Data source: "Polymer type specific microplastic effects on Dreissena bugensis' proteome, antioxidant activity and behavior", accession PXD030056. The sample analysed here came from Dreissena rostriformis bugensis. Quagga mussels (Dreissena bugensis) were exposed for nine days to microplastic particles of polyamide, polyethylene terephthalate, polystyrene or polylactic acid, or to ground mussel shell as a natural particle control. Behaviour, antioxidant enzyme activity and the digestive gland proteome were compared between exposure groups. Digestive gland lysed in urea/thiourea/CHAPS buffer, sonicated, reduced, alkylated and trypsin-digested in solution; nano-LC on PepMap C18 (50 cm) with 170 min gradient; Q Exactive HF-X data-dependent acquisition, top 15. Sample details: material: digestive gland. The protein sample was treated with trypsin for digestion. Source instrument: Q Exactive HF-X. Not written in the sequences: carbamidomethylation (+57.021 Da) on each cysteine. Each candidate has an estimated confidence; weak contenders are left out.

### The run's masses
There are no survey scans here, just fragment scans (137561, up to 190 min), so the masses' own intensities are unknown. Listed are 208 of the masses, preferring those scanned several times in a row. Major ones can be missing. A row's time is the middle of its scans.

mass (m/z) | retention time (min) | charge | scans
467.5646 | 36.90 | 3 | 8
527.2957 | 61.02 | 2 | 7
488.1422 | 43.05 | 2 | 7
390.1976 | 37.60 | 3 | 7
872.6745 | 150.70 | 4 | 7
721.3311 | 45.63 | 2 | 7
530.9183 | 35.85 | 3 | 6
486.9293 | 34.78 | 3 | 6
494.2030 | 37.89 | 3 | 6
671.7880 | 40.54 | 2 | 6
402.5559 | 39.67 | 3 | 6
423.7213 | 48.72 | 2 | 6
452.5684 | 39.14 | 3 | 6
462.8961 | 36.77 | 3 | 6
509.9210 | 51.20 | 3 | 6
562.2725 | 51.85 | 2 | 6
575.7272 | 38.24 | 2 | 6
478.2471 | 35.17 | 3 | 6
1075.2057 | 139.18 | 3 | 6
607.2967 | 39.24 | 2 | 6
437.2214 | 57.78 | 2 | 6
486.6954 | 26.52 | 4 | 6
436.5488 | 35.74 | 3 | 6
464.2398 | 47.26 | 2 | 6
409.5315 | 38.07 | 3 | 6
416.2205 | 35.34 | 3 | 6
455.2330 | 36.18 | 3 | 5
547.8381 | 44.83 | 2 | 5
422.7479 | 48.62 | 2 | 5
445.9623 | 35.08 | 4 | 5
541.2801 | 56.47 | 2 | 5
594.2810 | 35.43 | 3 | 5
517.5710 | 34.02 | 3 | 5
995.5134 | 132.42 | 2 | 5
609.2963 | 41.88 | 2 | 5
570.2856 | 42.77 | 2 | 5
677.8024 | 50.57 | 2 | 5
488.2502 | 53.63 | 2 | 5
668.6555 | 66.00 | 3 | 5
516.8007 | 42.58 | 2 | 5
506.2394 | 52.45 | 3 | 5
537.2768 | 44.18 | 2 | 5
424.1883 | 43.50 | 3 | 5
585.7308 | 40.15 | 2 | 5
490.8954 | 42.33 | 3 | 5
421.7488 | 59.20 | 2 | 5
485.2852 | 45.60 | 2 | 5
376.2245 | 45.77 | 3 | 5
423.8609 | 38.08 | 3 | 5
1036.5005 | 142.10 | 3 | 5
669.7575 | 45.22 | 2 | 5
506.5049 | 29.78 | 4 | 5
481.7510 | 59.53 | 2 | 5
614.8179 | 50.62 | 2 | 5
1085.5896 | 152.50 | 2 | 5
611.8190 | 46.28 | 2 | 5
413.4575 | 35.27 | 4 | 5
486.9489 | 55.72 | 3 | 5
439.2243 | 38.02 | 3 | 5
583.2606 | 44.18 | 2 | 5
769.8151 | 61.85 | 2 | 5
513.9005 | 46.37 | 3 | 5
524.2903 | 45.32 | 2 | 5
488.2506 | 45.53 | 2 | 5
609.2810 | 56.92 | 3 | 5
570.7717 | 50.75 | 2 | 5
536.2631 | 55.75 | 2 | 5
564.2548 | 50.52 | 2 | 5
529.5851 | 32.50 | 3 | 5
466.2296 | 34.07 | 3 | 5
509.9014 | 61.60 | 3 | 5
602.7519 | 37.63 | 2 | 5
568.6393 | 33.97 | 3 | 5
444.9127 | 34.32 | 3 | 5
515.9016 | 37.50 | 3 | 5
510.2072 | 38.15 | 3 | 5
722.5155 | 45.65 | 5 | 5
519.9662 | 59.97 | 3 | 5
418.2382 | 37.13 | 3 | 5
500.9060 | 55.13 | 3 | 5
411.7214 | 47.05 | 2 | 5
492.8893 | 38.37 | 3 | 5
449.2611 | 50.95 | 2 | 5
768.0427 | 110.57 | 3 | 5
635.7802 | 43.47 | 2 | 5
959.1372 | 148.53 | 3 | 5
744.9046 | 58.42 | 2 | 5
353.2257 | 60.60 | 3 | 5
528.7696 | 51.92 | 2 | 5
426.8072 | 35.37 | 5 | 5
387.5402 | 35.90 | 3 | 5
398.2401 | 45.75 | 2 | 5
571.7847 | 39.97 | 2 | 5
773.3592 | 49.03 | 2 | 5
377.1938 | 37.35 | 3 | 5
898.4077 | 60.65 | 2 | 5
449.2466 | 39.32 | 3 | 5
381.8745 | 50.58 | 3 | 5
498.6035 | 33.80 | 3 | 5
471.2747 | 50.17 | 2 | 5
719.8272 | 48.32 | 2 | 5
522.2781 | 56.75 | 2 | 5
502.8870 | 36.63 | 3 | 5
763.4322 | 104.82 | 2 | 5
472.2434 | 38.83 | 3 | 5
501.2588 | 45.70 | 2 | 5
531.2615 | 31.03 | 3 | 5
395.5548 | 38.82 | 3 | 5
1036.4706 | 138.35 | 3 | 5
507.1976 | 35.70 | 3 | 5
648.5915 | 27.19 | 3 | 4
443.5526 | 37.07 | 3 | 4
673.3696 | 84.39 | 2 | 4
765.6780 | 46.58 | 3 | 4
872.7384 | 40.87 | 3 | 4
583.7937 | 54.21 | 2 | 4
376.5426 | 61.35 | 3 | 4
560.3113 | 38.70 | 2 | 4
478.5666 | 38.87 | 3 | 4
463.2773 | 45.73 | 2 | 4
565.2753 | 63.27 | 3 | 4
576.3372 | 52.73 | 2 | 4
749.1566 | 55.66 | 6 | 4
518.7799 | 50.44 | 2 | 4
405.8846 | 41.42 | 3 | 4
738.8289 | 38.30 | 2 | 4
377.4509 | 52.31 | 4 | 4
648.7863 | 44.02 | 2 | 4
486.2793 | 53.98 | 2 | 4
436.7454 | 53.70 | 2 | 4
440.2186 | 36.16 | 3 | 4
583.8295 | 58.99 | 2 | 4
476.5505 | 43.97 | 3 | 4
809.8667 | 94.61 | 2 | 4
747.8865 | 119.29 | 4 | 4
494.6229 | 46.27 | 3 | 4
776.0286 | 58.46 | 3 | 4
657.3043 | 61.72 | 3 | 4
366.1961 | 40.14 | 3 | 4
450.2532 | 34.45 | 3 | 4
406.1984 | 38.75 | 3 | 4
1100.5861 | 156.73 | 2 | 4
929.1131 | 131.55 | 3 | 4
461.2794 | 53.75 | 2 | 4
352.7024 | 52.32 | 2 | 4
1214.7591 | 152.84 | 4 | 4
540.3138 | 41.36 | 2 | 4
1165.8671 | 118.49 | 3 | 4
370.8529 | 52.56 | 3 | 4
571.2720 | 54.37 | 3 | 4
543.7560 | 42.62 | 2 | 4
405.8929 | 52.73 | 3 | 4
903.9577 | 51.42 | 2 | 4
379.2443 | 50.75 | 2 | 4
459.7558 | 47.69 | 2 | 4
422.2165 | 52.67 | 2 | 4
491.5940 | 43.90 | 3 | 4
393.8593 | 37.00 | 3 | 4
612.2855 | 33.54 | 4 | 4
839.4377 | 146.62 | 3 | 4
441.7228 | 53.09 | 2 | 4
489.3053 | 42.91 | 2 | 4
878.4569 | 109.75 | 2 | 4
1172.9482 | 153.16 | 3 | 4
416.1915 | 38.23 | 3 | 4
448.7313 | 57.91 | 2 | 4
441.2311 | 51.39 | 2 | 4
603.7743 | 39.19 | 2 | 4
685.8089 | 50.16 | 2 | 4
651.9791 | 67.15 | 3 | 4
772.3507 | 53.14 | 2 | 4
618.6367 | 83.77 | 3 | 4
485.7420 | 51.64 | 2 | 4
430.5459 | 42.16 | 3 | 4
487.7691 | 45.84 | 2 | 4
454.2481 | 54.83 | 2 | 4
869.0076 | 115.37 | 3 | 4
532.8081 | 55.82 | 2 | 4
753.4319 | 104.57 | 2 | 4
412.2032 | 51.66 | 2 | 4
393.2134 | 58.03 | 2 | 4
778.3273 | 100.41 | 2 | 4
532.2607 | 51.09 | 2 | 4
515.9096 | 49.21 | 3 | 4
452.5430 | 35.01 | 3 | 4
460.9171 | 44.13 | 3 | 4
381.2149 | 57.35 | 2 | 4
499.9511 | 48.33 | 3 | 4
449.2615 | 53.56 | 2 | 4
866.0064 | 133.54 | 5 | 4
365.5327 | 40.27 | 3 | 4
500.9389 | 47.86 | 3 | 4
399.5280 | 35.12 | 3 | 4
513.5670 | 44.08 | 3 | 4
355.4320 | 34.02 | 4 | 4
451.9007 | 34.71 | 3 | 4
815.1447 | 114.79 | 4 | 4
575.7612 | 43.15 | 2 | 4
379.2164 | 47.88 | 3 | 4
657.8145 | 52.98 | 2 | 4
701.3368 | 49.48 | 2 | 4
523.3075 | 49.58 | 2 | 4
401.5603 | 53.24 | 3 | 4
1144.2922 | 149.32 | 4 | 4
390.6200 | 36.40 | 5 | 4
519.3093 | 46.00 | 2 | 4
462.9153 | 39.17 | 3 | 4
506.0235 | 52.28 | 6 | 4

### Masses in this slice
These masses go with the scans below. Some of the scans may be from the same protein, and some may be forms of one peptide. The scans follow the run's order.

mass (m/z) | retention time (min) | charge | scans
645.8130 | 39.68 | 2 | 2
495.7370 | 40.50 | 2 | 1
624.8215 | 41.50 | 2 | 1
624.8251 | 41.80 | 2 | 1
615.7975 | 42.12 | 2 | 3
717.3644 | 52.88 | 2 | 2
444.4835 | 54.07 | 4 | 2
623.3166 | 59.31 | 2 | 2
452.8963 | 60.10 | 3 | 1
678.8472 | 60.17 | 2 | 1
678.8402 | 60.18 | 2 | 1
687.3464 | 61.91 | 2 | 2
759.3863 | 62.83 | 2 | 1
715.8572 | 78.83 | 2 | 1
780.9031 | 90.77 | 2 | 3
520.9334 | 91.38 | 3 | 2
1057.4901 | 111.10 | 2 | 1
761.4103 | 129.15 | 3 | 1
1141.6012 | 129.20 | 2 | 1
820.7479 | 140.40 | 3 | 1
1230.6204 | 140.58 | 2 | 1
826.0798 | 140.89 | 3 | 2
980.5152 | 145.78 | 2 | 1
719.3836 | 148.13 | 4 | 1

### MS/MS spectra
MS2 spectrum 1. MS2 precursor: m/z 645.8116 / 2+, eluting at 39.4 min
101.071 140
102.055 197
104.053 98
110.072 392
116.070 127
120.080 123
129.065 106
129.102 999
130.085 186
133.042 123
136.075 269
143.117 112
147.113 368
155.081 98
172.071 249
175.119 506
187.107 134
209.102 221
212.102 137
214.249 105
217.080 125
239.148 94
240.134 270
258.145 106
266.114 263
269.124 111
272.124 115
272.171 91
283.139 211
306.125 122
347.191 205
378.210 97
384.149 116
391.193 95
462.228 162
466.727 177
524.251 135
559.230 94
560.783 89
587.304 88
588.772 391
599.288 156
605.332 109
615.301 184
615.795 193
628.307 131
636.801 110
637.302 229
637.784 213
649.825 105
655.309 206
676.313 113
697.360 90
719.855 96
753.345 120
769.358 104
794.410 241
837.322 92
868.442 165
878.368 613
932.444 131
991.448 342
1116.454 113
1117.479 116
Fragment matches: y(1) +K 147.113, y(3) +AE 347.191, y(6) +EAE 676.313, y(8) +SD 878.368, y(9) +I 991.448, b(1) +[Carbamyl]-Q 172.071, b(5) 615.301, y(1)-H2O 129.102, y(1)-NH3 130.085, y(2)-H2O 258.145, b(2)-NH3 283.139, a(2) 272.171, precursor-H2O++ 636.801, precursor-NH3++ 637.302, int(AEA) 272.124, imm(Q) 101.071, imm(E) 102.055
Putative IDs: {"[Carbamyl]-QKISDEAEAEK": "high"}

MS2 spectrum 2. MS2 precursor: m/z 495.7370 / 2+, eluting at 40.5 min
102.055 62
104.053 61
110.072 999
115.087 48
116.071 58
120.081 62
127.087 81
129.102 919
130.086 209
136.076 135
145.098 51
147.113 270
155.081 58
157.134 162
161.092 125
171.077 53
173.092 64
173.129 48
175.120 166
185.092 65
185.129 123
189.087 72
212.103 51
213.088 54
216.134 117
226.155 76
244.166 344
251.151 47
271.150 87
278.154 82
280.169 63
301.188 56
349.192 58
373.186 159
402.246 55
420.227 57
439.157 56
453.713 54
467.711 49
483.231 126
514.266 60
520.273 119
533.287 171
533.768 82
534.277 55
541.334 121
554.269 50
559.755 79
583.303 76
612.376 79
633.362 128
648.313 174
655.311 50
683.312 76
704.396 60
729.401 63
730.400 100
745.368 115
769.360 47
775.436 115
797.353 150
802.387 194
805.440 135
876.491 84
Fragment matches: y(1) +R 175.120, y(3) +QV 402.246, y(4) +M 533.287, y(5) +D 648.313, y(6) +P 745.368, y(6)++ 373.186, y(7) +G 802.387, b(2) +TS 189.087, b(2)-H2O 171.077, a(2) 161.092, imm(M) 104.053
Putative IDs: {"TSGPDMQVR": "very high"}

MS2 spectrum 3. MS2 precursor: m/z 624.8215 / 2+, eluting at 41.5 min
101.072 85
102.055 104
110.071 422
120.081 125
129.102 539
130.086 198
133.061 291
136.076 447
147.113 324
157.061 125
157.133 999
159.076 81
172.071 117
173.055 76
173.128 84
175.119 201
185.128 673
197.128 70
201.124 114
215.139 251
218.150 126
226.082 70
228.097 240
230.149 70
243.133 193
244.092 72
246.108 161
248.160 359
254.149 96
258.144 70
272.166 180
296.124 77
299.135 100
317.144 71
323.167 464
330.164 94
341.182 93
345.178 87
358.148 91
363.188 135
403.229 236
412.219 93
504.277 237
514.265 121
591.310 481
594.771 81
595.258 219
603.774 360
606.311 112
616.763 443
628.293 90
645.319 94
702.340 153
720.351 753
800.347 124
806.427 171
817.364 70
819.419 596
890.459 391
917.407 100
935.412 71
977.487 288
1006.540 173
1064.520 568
Fragment matches: y(1) +K 147.113, y(2) +A 218.150, y(4) +GQ 403.229, y(5) +T 504.277, y(6) +S 591.310, y(7) +E 720.351, y(8) +V 819.419, y(9) +A 890.459, y(10) +S 977.487, y(11) +S 1064.520, b(2) +AL 185.128, y(1)-H2O 129.102, y(1)-NH3 130.086, y(2)-NH3 201.124, y(7)-H2O 702.340, b(3)-H2O 254.149, b(4)-H2O 341.182, b(5)-H2O 412.219, a(2) 157.133, int(SA) 159.076, int(SSA-H2O) 228.097, int(SSA) 246.108, int(SAV) 258.144, int(SSAV) 345.178, imm(Q) 101.072, imm(E) 102.055
Putative IDs: {"ALSSAVESTGQAK": "very high"}

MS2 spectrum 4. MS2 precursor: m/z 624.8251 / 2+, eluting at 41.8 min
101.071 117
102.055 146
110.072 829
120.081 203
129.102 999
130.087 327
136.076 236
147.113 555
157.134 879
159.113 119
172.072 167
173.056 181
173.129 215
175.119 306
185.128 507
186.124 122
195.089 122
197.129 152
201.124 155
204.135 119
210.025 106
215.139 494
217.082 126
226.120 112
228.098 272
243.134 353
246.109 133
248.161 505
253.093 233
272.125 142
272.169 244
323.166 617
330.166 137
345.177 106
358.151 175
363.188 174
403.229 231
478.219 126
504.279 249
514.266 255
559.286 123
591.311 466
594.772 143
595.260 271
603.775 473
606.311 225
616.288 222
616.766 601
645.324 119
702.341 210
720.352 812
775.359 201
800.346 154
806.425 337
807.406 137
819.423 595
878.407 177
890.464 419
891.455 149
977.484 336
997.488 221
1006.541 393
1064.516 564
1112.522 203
Same precursor as scan 3 and at about the same time. Recurring here: scan 3's y(4), y(5), y(6), y(7), y(8), y(9), y(10) and y(11).
Fragment matches: y(1) +K 147.113, y(4) +GQA 403.229, y(5) +T 504.279, y(6) +S 591.311, y(7) +E 720.352, y(8) +V 819.423, y(9) +A 890.464, y(10) +S 977.484, y(11) +S 1064.516, b(2) +AL 185.128, y(1)-H2O 129.102, y(1)-NH3 130.087, y(2)-NH3 201.124, y(7)-H2O 702.341, a(2) 157.134, int(SSA-H2O) 228.098, int(SSA) 246.109, int(SSAV) 345.177, imm(Q) 101.071, imm(E) 102.055
Putative IDs: {"ALSSAVESTGQAK": "very high"}

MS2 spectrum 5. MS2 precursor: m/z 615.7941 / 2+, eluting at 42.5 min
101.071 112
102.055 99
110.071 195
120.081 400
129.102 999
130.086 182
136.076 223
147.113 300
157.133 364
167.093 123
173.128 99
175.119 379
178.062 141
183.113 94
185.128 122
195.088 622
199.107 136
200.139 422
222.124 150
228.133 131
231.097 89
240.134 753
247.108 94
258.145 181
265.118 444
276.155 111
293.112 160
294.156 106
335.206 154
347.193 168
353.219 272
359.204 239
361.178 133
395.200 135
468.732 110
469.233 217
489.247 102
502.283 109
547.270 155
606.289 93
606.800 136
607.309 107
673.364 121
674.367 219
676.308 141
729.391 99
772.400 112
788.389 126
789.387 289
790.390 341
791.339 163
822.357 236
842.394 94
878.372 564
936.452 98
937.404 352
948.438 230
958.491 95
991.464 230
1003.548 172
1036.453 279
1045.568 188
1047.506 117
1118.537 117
Relative to scan 1, the neutral mass is about 60.04 Da lighter. Shared peaks include that scan's y(1), y(3), y(6), y(8) and y(9).
Fragment matches: y(1) +K 147.113, y(2) +E 276.155, y(3) +A 347.193, y(5) +AE 547.270, y(6) +E 676.308, y(7) +D 791.339, y(8) +S 878.372, y(9) +I 991.464, b(2) +[Gln->pyro-Glu]-QK 240.134, b(3) +I 353.219, y(1)-H2O 129.102, y(1)-NH3 130.086, y(2)-H2O 258.145, b(2)-H2O 222.124, b(3)-H2O 335.206, imm(Q) 101.071, imm(E) 102.055
Putative IDs: {"[Gln->pyro-Glu]-QKISDEAEAEK": "very high"}

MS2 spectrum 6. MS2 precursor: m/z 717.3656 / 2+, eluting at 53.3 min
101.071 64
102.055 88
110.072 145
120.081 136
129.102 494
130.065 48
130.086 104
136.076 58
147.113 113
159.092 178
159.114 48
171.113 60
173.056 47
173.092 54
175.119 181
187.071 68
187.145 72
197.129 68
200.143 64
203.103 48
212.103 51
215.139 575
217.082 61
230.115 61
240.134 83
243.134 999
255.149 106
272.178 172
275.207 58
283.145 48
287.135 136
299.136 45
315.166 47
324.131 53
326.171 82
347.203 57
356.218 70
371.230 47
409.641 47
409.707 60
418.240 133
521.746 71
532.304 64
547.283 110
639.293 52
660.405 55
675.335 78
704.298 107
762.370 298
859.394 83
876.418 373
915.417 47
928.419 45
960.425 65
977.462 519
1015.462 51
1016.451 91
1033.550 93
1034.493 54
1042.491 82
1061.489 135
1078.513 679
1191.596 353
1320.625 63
Fragment matches: y(1) +R 175.119, y(3) +TA 347.203, y(4) +A 418.240, y(5) +E 547.283, y(6) +Q 675.335, y(7) +S 762.370, y(8) +N 876.418, y(9) +T 977.462, y(10) +T 1078.513, y(11) +I 1191.596, y(12) +E 1320.625, b(2) +IE 243.134, b(3) +I 356.218, y(8)-NH3 859.394, y(10)-NH3 1061.489, a(2) 215.139, int(AT) 173.092, int(TT) 203.103, imm(Q) 101.071, imm(E) 102.055
Putative IDs: {"IEITTNSQEATAR": "very high"}

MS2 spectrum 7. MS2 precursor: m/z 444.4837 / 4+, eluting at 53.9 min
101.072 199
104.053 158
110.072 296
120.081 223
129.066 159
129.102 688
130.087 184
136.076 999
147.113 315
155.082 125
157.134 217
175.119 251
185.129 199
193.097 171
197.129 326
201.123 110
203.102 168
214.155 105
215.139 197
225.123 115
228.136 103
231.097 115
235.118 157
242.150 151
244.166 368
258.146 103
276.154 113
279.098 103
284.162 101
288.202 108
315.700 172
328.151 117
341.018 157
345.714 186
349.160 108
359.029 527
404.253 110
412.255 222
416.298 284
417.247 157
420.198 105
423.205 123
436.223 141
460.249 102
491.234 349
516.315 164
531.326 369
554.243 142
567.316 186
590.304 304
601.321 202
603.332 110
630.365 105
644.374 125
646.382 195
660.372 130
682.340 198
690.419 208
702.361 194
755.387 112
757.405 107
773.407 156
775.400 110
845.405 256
Fragment matches: y(1) +K 147.113, y(2) +E 276.154, y(3) +K 404.253, y(4) +Y 567.316, y(4)++ 284.162, y(5) +D 682.340, y(6) +Y 845.405, y(6)++ 423.205, b(2) +VP 197.129, b(6) 590.304, y(1)-H2O 129.102, y(1)-NH3 130.087, y(2)-H2O 258.146, int(AAV) 242.150, int(PHN) 349.160, int(AVQI) 412.255, int(PHNA) 420.198, int(PHNAA) 491.234, imm(Q) 101.072, imm(H) 110.072, imm(Y) 136.076
Putative IDs: {"VPHNAAVQIYDYKEK": "very high"}

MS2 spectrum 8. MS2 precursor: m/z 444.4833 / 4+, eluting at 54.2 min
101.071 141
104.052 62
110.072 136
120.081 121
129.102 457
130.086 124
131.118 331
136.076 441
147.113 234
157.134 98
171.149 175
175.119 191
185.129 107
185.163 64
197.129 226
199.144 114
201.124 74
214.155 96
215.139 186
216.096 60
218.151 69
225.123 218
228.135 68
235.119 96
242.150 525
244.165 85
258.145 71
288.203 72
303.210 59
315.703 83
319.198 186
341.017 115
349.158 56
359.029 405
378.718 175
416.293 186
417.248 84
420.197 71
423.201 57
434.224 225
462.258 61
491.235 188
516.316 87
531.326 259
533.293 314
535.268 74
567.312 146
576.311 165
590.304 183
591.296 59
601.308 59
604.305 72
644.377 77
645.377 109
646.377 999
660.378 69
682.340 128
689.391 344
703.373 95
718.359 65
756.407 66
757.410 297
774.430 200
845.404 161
Same precursor as scan 7 and at about the same time. Recurring here: that scan's b(2), b(6), y(1), y(4), y(5), y(6) and y(6)++.
Fragment matches: y(1) +K 147.113, y(4) +YKE 567.312, y(5) +D 682.340, y(6) +Y 845.404, y(6)++ 423.201, b(2) +VP 197.129, b(6) 590.304, y(1)-H2O 129.102, y(1)-NH3 130.086, y(2)-H2O 258.145, y(8)-NH3++ 535.268, imm(Q) 101.071, imm(H) 110.072, imm(Y) 136.076
Putative IDs: {"VPHNAAVQIYDYKEK": "high"}

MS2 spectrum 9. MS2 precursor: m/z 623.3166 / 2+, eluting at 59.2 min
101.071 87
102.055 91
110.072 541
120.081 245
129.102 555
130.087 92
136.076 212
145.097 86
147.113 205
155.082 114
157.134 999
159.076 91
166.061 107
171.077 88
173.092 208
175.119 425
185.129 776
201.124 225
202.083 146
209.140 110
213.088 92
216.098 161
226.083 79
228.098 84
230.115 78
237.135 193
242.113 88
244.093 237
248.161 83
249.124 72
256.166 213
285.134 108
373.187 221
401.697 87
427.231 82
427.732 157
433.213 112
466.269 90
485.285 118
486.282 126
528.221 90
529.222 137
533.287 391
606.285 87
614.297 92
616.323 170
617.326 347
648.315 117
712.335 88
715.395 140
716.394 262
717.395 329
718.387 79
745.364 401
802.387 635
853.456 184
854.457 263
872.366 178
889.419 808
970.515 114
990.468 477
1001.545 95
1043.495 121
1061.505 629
Relative to scan 2, the neutral mass is about 255.16 Da heavier. The peaks in common include scan 2's y(1), y(4), y(5), y(6), y(6)++ and y(7).
Fragment matches: y(1) +R 175.119, y(4) +MQV 533.287, y(5) +D 648.315, y(6) +P 745.364, y(6)++ 373.187, y(7) +G 802.387, y(7)++ 401.697, y(8) +S 889.419, y(9) +T 990.468, y(10) +A 1061.505, b(2) +AI 185.129, b(3) +A 256.166, y(10)-H2O 1043.495, a(2) 157.134, int(AT-CO) 145.097, int(GP) 155.082, int(AT) 173.092, int(PD) 213.088, int(SGP) 242.113, imm(Q) 101.071
Putative IDs: {"AIATSGPDMQVR": "very high"}

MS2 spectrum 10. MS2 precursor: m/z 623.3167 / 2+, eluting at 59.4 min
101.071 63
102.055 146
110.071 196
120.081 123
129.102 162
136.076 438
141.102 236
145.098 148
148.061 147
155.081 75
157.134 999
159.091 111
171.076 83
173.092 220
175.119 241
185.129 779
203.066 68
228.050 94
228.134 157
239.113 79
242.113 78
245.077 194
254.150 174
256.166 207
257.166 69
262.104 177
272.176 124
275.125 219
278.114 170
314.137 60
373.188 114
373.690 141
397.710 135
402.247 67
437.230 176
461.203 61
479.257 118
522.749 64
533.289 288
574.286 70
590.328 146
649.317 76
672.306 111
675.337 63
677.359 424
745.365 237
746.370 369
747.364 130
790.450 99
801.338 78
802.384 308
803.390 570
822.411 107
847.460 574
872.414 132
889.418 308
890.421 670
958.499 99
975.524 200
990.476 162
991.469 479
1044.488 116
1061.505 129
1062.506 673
Same precursor as scan 9 and at about the same time. Recurring here: scan 9's y(1), y(4), y(6), y(6)++, y(7), y(8), y(9) and y(10).
Fragment matches: y(1) +R 175.119, y(3) +QV 402.247, y(4) +M 533.289, y(6) +PD 745.365, y(6)++ 373.188, y(7) +G 802.384, y(8) +S 889.418, y(9) +T 990.476, y(10) +A 1061.505, b(2) +AI 185.129, b(3) +A 256.166, y(10)-NH3 1044.488, y(10)-NH3++ 522.749, a(2) 157.134, int(SGP) 242.113, imm(Q) 101.071
Putative IDs: {"AIATSGPDMQVR": "very high"}

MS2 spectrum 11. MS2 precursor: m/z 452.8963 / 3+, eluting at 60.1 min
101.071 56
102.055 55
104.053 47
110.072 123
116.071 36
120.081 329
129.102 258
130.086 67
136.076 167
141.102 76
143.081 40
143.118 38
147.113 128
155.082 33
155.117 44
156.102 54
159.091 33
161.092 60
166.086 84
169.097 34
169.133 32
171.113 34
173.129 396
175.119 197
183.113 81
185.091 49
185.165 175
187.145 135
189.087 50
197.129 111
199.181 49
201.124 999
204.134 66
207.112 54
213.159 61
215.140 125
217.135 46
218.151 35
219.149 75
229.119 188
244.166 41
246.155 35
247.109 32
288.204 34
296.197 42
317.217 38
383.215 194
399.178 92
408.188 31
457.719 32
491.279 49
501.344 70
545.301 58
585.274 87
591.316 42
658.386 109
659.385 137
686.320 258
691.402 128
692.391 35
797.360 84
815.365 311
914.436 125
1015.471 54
Fragment matches: y(1) +R 175.119, y(2) +A 246.155, y(3) +H 383.215, y(5) +SD 585.274, y(6) +T 686.320, y(7) +E 815.365, y(7)++ 408.188, y(8) +V 914.436, y(8)++ 457.719, y(9) +T 1015.471, b(2) +DI 229.119, y(7)-H2O 797.360, y(7)-H2O++ 399.178, a(2) 201.124, int(TS-CO) 161.092, int(IT-CO) 187.145, int(TS) 189.087, int(IT-H2O) 197.129, int(IT) 215.140, imm(E) 102.055, imm(H) 110.072
Putative IDs: {"DIITVETSDHAR": "very high"}

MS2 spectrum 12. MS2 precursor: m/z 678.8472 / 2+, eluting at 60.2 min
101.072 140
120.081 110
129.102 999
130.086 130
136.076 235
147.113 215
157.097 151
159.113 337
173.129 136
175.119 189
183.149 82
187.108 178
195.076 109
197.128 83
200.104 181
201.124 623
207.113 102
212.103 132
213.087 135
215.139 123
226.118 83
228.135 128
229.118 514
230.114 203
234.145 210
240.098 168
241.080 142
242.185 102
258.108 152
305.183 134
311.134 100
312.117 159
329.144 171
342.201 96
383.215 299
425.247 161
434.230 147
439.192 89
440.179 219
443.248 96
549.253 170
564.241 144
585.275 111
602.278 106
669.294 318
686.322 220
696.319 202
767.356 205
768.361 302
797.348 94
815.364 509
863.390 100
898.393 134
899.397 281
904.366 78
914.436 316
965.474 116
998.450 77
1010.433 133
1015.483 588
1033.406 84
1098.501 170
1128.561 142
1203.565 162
Same neutral mass as scan 11, at another charge and at about the same time. Recurring here: that scan's b(2), y(1), y(3), y(5), y(6), y(7), y(8) and y(9).
Fragment matches: y(1) +R 175.119, y(3) +HA 383.215, y(5) +SD 585.275, y(6) +T 686.322, y(7) +E 815.364, y(8) +V 914.436, y(9) +T 1015.483, y(10) +I 1128.561, b(2) +DI 229.118, b(3) +I 342.201, b(4) +T 443.248, y(6)-NH3 669.294, y(7)-H2O 797.348, y(9)-NH3 998.450, a(2) 201.124
Putative IDs: {"DIITVETSDHAR": "high"}

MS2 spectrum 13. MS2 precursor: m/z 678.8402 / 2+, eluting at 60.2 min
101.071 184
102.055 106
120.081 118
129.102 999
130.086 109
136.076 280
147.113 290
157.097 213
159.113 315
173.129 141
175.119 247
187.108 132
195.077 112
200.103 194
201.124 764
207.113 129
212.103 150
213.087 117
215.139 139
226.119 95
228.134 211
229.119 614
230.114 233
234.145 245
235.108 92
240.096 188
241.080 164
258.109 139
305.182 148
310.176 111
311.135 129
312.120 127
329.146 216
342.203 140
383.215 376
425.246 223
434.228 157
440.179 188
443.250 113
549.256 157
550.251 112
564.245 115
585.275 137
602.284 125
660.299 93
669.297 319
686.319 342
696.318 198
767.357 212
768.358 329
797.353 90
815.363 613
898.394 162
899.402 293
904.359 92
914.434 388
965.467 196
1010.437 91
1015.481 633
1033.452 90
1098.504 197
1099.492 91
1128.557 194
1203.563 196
Same neutral mass as scan 11, in a different charge state and at about the same time. Shared peaks include scan 11's b(2), y(1), y(3), y(5), y(6), y(7), y(8) and y(9).
Fragment matches: y(1) +R 175.119, y(3) +HA 383.215, y(5) +SD 585.275, y(6) +T 686.319, y(7) +E 815.363, y(8) +V 914.434, y(9) +T 1015.481, y(10) +I 1128.557, b(2) +DI 229.119, b(3) +I 342.203, b(4) +T 443.250, y(6)-NH3 669.297, y(7)-H2O 797.353, a(2) 201.124, imm(E) 102.055
Putative IDs: {"DIITVETSDHAR": "very high"}

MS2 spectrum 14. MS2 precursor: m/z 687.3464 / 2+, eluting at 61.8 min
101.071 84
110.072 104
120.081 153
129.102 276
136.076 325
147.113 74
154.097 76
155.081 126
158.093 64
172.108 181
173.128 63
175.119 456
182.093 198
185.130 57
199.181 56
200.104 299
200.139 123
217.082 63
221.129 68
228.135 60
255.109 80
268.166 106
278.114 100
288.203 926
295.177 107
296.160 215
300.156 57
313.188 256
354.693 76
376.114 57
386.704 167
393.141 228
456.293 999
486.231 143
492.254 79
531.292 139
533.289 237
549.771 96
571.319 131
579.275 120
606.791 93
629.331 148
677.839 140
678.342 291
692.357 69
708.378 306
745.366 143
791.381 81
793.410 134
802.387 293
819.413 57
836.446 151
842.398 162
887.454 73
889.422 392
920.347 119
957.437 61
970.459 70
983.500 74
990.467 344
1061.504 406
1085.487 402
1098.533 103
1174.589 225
Relative to scan 10, this peptide measures about 128.06 Da heavier. The peaks in common include scan 10's y(1), y(4), y(6), y(7), y(8), y(9) and y(10). Moved by the same mass: that scan's b(2) to 313.188 (b(3) here).
Fragment matches: y(1) +R 175.119, y(4) +MQV 533.289, y(6) +PD 745.366, y(7) +G 802.387, y(8) +S 889.422, y(9) +T 990.467, y(10) +A 1061.504, y(11) +I 1174.589, b(2) +QA 200.104, b(3) +I 313.188, b(7) 629.331, y(1)-NH3 158.093, b(2)-H2O 182.093, b(3)-H2O 295.177, b(3)-NH3 296.160, a(1) 101.071, a(2) 172.108, precursor-H2O++ 678.342, int(GP) 155.081, int(AI) 185.130, int(QV-CO) 200.139, int(QV) 228.135
Putative IDs: {"QAIATSGPDMQVR": "very high"}

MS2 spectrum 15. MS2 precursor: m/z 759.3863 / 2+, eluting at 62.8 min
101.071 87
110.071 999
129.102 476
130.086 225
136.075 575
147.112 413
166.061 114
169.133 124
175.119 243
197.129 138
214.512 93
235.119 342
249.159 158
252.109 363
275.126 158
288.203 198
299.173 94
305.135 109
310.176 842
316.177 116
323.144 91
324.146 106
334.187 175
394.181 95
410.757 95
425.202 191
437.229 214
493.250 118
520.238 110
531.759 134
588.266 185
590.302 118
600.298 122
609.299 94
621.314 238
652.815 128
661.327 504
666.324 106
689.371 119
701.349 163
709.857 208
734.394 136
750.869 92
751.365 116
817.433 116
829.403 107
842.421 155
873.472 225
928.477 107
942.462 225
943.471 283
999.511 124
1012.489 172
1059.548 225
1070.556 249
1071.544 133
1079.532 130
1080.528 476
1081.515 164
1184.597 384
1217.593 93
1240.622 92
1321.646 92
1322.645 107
Against scan 8, the neutral mass is about 257.15 Da lighter. The peaks in common include that scan's b(2), b(6) and y(1). Shifted by that mass: that scan's y(4) to 310.176 (y(2) here), y(5) to 425.202 (y(3) here), y(6) to 588.266 (y(4) here).
Fragment matches: y(1) +K 147.112, y(2) +Y 310.176, y(3) +D 425.202, y(4) +Y 588.266, y(5) +I 701.349, y(6) +Q 829.403, y(7) +V 928.477, y(8) +A 999.511, y(9) +A 1070.556, y(10) +N 1184.597, y(11) +H 1321.646, y(11)++ 661.327, y(12)++ +P 709.857, b(2) +VP 197.129, b(3) +H 334.187, b(6) +NAA 590.302, b(7) +V 689.371, b(8) +Q 817.433, y(1)-H2O 129.102, y(1)-NH3 130.086, y(11)-NH3++ 652.815, b(3)-H2O 316.177, a(2) 169.133, precursor-NH3++ 750.869, int(PH) 235.119, int(HN) 252.109, int(AVQ) 299.173, int(HNA) 323.144, int(HNAA) 394.181, int(QIYD) 520.238, imm(Q) 101.071, imm(H) 110.071, imm(Y) 136.075, precursor-NH3++ isotope 751.365, y(11) isotope 1322.645
Putative IDs: {"VPHNAAVQIYDYK": "high"}

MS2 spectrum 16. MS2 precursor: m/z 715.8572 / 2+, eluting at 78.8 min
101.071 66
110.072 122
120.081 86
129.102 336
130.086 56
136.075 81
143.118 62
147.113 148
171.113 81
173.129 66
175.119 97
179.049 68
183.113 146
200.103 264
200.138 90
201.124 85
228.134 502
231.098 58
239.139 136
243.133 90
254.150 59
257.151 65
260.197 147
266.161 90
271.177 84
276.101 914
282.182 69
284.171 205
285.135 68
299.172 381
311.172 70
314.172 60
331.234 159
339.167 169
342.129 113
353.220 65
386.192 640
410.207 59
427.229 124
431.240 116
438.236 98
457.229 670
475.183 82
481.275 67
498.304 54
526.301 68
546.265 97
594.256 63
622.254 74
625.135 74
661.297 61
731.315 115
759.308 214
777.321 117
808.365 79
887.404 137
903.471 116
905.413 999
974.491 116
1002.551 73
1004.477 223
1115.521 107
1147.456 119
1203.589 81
Fragment matches: y(1) +K 147.113, y(2) +H 284.171, y(3) +F 431.240, y(4) +D 546.265, y(5) +D 661.297, y(6) +F 808.365, y(7) +P 905.413, y(8) +V 1004.477, y(10) +AQ 1203.589, b(3) +GAV 228.134, b(4) +A 299.172, b(5) +Q 427.229, b(6) +V 526.301, y(1)-H2O 129.102, y(1)-NH3 130.086, y(2)-H2O 266.161, y(7)-H2O 887.404, y(9)-NH3 1115.521, b(5)-NH3 410.207, a(2) 101.071, a(3) 200.138, a(4) 271.177, a(6) 498.304, int(PFDD) 475.183, int(PFDDF) 622.254, int(PFDDFH) 759.308, imm(H) 110.072, imm(F) 120.081
Putative IDs: {"GAVAQVPFDDFHK": "very high"}

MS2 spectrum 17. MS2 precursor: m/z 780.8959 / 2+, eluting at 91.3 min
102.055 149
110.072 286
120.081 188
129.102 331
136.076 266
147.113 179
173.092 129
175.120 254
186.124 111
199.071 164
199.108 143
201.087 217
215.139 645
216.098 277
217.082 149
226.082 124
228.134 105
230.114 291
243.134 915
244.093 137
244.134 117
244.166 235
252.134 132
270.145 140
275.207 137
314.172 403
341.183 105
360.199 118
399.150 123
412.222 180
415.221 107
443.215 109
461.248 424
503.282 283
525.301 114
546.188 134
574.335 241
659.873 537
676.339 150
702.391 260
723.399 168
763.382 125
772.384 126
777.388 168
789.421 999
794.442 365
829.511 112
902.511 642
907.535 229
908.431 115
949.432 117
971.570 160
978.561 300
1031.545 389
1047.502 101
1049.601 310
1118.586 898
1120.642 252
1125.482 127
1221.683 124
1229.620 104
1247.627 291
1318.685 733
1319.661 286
Fragment matches: y(1) +R 175.120, y(3) +NA 360.199, y(4) +T 461.248, y(5) +L 574.335, y(6) +Q 702.391, y(7) +S 789.421, y(8) +L 902.511, y(9) +E 1031.545, y(10) +S 1118.586, y(11) +E 1247.627, b(2) +IE 243.134, b(3) +A 314.172, b(4) +E 443.215, b(7) +SEL 772.384, y(11)-H2O 1229.620, a(2) 215.139, a(4) 415.221, int(EA-CO) 173.092, int(ES-H2O) 199.071, int(EA) 201.087, int(SQ) 216.098, int(ES) 217.082, imm(E) 102.055
Putative IDs: {"IEAESELSQLTNAR": "very high"}

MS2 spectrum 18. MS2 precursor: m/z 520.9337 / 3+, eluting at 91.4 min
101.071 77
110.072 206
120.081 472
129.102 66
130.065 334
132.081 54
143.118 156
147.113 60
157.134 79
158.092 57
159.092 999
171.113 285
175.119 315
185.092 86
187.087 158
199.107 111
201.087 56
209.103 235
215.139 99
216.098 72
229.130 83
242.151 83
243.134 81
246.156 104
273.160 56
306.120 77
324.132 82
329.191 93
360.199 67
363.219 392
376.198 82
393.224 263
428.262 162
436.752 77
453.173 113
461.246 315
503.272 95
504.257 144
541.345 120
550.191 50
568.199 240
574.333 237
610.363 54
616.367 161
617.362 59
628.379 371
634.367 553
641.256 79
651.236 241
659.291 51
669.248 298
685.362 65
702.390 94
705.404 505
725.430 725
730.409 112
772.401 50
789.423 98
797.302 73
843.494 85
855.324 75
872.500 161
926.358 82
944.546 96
The same neutral mass as scan 17, at another charge and at about the same time. Shared peaks include scan 17's b(2), y(1), y(3), y(4), y(5), y(6) and y(7).
Fragment matches: y(1) +R 175.119, y(2) +A 246.156, y(3) +N 360.199, y(4) +T 461.246, y(5) +L 574.333, y(6) +Q 702.390, y(7) +S 789.423, b(2) +IE 243.134, b(6) 659.291, y(1)-NH3 158.092, y(2)-NH3 229.130, y(6)-NH3 685.362, y(7)-NH3 772.401, a(2) 215.139, imm(Q) 101.071
Putative IDs: {"IEAESELSQLTNAR": "very high"}

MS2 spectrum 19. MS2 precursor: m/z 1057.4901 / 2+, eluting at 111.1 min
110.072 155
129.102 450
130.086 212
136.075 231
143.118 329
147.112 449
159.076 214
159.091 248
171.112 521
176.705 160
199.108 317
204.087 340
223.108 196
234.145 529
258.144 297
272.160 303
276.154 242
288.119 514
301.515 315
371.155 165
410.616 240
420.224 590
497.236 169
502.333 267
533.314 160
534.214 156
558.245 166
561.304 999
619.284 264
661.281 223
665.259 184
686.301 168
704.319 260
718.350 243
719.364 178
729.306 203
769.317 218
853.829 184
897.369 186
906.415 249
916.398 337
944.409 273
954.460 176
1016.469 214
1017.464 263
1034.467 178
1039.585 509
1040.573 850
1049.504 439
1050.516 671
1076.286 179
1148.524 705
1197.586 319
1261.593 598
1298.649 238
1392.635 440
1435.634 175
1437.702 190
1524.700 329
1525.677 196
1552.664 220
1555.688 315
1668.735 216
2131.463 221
Fragment matches: y(1) +K 147.112, y(3) +W[Oxidation]A 420.224, y(4) +L 533.314, y(7) +DEE 906.415, y(8) +Q 1034.467, y(9) +N 1148.524, y(10) +I 1261.593, y(11) +M 1392.635, y(12) +Y 1555.688, b(2) +AV 171.112, b(3) +T 272.160, y(1)-H2O 129.102, y(1)-NH3 130.086, y(8)-H2O 1016.469, y(8)-NH3 1017.464, b(7)-H2O 704.319, a(2) 143.118, int(VTG) 258.144, int(TGE) 288.119, imm(Y) 136.075, imm(W) 159.091
Putative IDs: {"AVTGETYMINQDEELW[Oxidation]AK": "very low"}

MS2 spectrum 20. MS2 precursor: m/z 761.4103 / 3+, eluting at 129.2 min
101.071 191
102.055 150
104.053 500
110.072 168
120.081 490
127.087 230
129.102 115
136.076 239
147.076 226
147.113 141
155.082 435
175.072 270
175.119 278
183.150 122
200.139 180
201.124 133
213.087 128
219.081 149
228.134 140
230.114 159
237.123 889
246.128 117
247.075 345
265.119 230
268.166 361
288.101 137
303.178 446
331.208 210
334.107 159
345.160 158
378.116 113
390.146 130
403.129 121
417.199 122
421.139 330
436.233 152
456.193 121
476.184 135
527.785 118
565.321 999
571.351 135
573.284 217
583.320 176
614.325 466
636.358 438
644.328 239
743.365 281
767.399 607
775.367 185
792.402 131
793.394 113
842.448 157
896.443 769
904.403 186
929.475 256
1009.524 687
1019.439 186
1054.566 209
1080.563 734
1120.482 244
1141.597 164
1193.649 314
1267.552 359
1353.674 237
Fragment matches: y(1) +R 175.119, y(2) +Q 303.178, y(5) +PVD 614.325, y(6) +E 743.365, y(7) +V 842.448, y(8) +S 929.475, b(5) 583.320, a(1) 101.071, precursor++ 1141.597, imm(E) 102.055
Putative IDs: {"QNNLIITSIDIQSVEPVDQR": "high"}
Likely interfering peptide: GPLLM[Oxidation]QDFVFTDEMAHFNR (3+), giving b(2) 155.082, b(3) 268.166, y(3) 436.233, y(5) 644.328, y(6) 775.367, y(8) 1019.439, y(9) 1120.482, y(10) 1267.552

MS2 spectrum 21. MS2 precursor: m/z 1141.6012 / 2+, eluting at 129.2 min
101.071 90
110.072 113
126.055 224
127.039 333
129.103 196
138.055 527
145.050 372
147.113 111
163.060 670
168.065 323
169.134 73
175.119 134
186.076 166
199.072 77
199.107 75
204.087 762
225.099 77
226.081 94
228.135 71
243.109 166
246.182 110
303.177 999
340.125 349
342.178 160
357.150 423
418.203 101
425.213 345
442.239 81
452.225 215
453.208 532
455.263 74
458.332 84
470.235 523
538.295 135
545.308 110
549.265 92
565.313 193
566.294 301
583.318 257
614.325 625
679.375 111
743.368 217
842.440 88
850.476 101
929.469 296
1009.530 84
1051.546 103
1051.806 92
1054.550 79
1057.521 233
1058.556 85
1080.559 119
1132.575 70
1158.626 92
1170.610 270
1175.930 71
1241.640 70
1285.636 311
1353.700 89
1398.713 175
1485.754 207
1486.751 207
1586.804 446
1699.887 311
Same neutral mass as scan 20, in a different charge state and at about the same time. Recurring here: that scan's b(5), y(1), y(2), y(5), y(6), y(7) and y(8).
Fragment matches: y(1) +R 175.119, y(2) +Q 303.177, y(3) +D 418.203, y(5) +PV 614.325, y(6) +E 743.368, y(7) +V 842.440, y(8) +S 929.469, y(9) +Q 1057.521, y(10) +I 1170.610, y(11) +D 1285.636, y(12) +I 1398.713, y(13) +S 1485.754, y(14) +T 1586.804, y(15) +I 1699.887, b(2) +QN 243.109, b(3) +N 357.150, b(4) +L 470.235, b(5) +I 583.318, b(2)-H2O 225.099, b(2)-NH3 226.081, b(3)-NH3 340.125, b(4)-H2O 452.225, b(4)-NH3 453.208, b(5)-H2O 565.313, b(5)-NH3 566.294, b(6)-NH3 679.375, a(1) 101.071, a(4) 442.239, int(NL) 228.135, int(NNL) 342.178, int(NNLI) 455.263, y(13) isotope 1486.751
Putative IDs: {"QNNLIITSIDIQSVEPVDQR": "very high"}

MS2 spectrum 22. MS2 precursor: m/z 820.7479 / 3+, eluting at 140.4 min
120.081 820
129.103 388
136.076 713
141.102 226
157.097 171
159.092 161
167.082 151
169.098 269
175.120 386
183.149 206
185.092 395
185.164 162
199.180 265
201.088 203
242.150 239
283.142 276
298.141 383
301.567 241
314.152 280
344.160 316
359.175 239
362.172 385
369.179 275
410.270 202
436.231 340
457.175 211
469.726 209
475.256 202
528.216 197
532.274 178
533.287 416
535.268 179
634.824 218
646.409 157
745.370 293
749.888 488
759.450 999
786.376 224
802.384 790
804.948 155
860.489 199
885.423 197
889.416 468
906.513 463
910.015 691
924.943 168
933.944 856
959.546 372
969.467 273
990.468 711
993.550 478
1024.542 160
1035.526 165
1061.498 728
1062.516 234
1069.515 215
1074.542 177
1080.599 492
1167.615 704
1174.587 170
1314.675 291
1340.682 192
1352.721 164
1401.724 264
Compared with scan 14, this peptide measures about 1086.54 Da heavier. The peaks in common include scan 14's y(1), y(4), y(6), y(7), y(8), y(9), y(10) and y(11).
Fragment matches: y(1) +R 175.120, y(4) +MQV 533.287, y(6) +PD 745.370, y(7) +G 802.384, y(8) +S 889.416, y(9) +T 990.468, y(10) +A 1061.498, y(11) +I 1174.587, b(3) +QMV 359.175, b(8) 786.376, b(4)-NH3 457.175, b(5)-NH3 528.216, b(11)-H2O 1069.515, int(AIG) 242.150
Putative IDs: {"QMVDAIGASTLQAIATSGPDMQVR": "high"}

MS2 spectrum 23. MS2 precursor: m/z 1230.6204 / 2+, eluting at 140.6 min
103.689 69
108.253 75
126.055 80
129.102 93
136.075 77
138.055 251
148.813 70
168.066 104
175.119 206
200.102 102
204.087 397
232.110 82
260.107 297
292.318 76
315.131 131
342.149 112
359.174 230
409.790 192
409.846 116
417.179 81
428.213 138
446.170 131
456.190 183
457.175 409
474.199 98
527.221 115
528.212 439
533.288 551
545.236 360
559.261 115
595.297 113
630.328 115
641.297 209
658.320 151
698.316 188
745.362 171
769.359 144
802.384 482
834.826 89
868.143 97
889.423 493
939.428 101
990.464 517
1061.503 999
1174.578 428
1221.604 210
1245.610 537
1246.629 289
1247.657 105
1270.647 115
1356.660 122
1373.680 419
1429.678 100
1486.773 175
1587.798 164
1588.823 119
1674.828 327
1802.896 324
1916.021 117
The same neutral mass as scan 22, in a different charge state and at about the same time. Recurring here: that scan's y(1), y(4), y(6), y(7), y(8), y(9), y(10) and y(11).
Fragment matches: y(1) +R 175.119, y(4) +MQV 533.288, y(6) +PD 745.362, y(7) +G 802.384, y(8) +S 889.423, y(9) +T 990.464, y(10) +A 1061.503, y(11) +I 1174.578, y(12) +A 1245.610, y(13) +Q 1373.680, y(14) +L 1486.773, y(15) +T 1587.798, y(16) +S 1674.828, y(18) +GA 1802.896, b(2) +QM 260.107, b(3) +V 359.174, b(4) +D 474.199, b(5) +A 545.236, b(6) +I 658.320, y(13)-NH3 1356.660, b(3)-NH3 342.149, b(4)-H2O 456.190, b(4)-NH3 457.175, b(5)-H2O 527.221, b(5)-NH3 528.212, b(6)-NH3 641.297, b(7)-NH3 698.316, b(8)-NH3 769.359, a(2) 232.110, a(6) 630.328, precursor-H2O++ 1221.604, int(QA) 200.102, int(MVDA) 417.179
Putative IDs: {"QMVDAIGASTLQAIATSGPDMQVR": "very high"}

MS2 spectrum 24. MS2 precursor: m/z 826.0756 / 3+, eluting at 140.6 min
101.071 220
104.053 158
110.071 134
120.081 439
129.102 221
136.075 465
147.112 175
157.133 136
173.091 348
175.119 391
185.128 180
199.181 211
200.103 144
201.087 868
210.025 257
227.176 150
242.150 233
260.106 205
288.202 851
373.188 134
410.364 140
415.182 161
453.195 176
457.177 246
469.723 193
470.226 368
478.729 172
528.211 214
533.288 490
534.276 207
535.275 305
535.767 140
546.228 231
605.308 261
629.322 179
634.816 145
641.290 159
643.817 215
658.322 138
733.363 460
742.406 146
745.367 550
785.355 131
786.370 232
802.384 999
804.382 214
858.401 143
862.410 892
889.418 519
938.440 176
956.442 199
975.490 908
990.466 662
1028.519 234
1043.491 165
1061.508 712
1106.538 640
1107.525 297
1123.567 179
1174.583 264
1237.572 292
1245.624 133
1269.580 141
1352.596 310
Against scan 23, the neutral mass is about 15.98 Da heavier. Recurring here: that scan's y(1), y(4), y(6), y(10), y(11) and y(12).
Fragment matches: y(1) +R 175.119, y(4) +MQV 533.288, y(6) +PD 745.367, y(6)++ 373.188, y(10) 1061.508, y(11) +I 1174.583, y(12) +A 1245.624, b(8) 802.384, b(9) +S 889.418, b(10) +T 990.466, y(10)-H2O 1043.491, b(8)-NH3 785.355, a(1) 101.071, int(AIG) 242.150, imm(M) 104.053
Putative IDs: {"QM[Oxidation]VDAIGASTLQAIATSGPDMQVR": "high"}

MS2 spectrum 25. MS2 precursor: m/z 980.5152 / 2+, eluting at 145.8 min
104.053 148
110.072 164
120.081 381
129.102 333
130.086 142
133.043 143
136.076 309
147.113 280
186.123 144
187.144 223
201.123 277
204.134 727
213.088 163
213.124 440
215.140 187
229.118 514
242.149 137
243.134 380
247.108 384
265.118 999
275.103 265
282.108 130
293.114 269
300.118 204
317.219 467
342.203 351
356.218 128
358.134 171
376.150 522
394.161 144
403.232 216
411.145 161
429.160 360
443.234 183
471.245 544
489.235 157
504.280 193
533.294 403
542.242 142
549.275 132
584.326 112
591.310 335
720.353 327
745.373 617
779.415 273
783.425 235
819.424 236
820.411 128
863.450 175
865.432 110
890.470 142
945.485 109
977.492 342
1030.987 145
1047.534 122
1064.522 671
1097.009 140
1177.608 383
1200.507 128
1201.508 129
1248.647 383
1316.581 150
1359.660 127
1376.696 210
Relative to scan 4, this peptide measures about 711.38 Da heavier. Shared peaks include scan 4's y(1), y(4), y(5), y(6), y(7), y(8), y(10) and y(11).
Fragment matches: y(1) +K 147.113, y(4) +GQA 403.232, y(5) +T 504.280, y(6) +S 591.310, y(7) +E 720.353, y(8) +V 819.424, y(10) +SA 977.492, y(11) +S 1064.522, y(12) +L 1177.608, y(13) +A 1248.647, y(14) +Q 1376.696, b(2) +DL 229.118, b(3) +L 342.203, b(4) +E 471.245, b(5) +L 584.326, b(7) +QA 783.425, y(1)-H2O 129.102, y(1)-NH3 130.086, a(2) 201.123, int(LLE) 356.218
Putative IDs: {"DLLELQALSSAVESTGQAK": "very high"}

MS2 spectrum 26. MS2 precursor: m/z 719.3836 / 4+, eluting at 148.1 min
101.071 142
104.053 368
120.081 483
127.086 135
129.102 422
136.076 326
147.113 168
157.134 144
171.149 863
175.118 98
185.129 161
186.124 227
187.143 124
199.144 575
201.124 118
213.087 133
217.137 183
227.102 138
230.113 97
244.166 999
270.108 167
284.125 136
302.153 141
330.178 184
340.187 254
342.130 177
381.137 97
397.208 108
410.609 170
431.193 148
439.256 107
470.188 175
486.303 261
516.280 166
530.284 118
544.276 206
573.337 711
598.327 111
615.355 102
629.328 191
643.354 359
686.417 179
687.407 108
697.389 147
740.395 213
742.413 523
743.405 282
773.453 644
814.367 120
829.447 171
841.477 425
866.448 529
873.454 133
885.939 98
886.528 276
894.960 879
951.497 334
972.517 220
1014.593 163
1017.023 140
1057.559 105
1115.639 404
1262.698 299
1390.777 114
Fragment matches: y(1) +K 147.113, y(2) +P 244.166, y(5) +GGK 486.303, y(6) +S 573.337, y(7) +I 686.417, y(8) +S 773.453, y(9) +L 886.528, y(10) +Q 1014.593, y(11) +T 1115.639, y(12) +F 1262.698, y(13) +Q 1390.777, y(16)++ +PDE 866.448, y(17)++ +G 894.960, y(18)++ +L 951.497, y(19)++ +M 1017.023, b(2) +VV 199.144, b(6) 629.328, b(7) +L 742.413, b(8) +V 841.477, b(9) +M 972.517, y(1)-H2O 129.102, y(17)-H2O++ 885.939, y(20)-H2O++ 1057.559, a(2) 171.149, int(GK) 186.124, int(LS) 201.124, int(PD) 213.087, int(PE) 227.102, int(TQ) 230.113, int(GPD) 270.108, int(GPE) 284.125, int(MLG) 302.153, int(SGGK) 330.178, int(PEL) 340.187, int(PDE) 342.130, int(GPEL) 397.208, int(FGPE) 431.193, int(PELV) 439.256, int(PDEQ) 470.188, imm(Q) 101.071, imm(M) 104.053, imm(F) 120.081
Putative IDs: {"VVFGPELVMLGPDEQFTQLSISGGKPK at M+1": "very high"}

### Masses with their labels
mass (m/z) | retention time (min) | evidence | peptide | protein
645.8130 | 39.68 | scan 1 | [Carbamyl]-QKISDEAEAEK | Major vault protein (A0A9D4MVN2)
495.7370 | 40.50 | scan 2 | TSGPDMQVR | Major vault protein (A0A9D4MVN2)
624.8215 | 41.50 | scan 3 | ALSSAVESTGQAK | Major vault protein (A0A9D4MVN2)
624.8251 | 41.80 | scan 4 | ALSSAVESTGQAK | Major vault protein (A0A9D4MVN2)
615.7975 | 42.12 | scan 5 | [Gln->pyro-Glu]-QKISDEAEAEK | Major vault protein (A0A9D4MVN2)
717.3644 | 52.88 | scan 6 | IEITTNSQEATAR | Major vault protein (A0A9D4MVN2)
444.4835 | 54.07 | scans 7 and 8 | VPHNAAVQIYDYKEK | Major vault protein (A0A9D4MVN2)
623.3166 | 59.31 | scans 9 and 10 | AIATSGPDMQVR | Major vault protein (A0A9D4MVN2)
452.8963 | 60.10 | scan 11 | DIITVETSDHAR | Major vault protein (A0A9D4MVN2)
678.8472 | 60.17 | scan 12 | DIITVETSDHAR | Major vault protein (A0A9D4MVN2)
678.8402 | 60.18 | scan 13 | DIITVETSDHAR | Major vault protein (A0A9D4MVN2)
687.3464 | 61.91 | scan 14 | QAIATSGPDMQVR | Major vault protein (A0A9D4MVN2)
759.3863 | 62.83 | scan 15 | VPHNAAVQIYDYK | Major vault protein (A0A9D4MVN2)
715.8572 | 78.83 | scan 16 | GAVAQVPFDDFHK | Major vault protein (A0A9D4MVN2)
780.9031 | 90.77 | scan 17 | IEAESELSQLTNAR | Major vault protein (A0A9D4MVN2)
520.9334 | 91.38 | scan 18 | IEAESELSQLTNAR | Major vault protein (A0A9D4MVN2)
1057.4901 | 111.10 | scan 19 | AVTGETYMINQDEELW[Oxidation]AK (only a guess) | Major vault protein (A0A9D4MVN2), if the peptide is right
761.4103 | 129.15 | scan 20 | QNNLIITSIDIQSVEPVDQR | Major vault protein (A0A9D4MVN2)
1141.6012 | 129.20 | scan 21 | QNNLIITSIDIQSVEPVDQR | Major vault protein (A0A9D4MVN2)
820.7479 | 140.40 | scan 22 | QMVDAIGASTLQAIATSGPDMQVR | Major vault protein (A0A9D4MVN2)
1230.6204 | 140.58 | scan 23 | QMVDAIGASTLQAIATSGPDMQVR | Major vault protein (A0A9D4MVN2)
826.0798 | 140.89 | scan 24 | QM[Oxidation]VDAIGASTLQAIATSGPDMQVR | Major vault protein (A0A9D4MVN2)
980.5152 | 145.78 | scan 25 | DLLELQALSSAVESTGQAK | Major vault protein (A0A9D4MVN2)
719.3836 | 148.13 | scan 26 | VVFGPELVMLGPDEQFTQLSISGGKPK at M+1 | Major vault protein (A0A9D4MVN2)

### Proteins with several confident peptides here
- Scans 1, 2, 3, 4, 5, 6, 7, 8, 9, 10, 11, 12, 13, 14, 15, 16, 17, 18, 20, 21, 22, 23, 24, 25 and 26: 15 peptides of Major vault protein (DPMN_006608, A0A9D4MVN2, Dreissena polymorpha). These scans cover residues 462-476, 480-506, 525-536, 581-593, 620-639, 652-664, 681-691, 695-713, 743-756 and 787-810 of its 863 residues. Scan 19 may belong here too.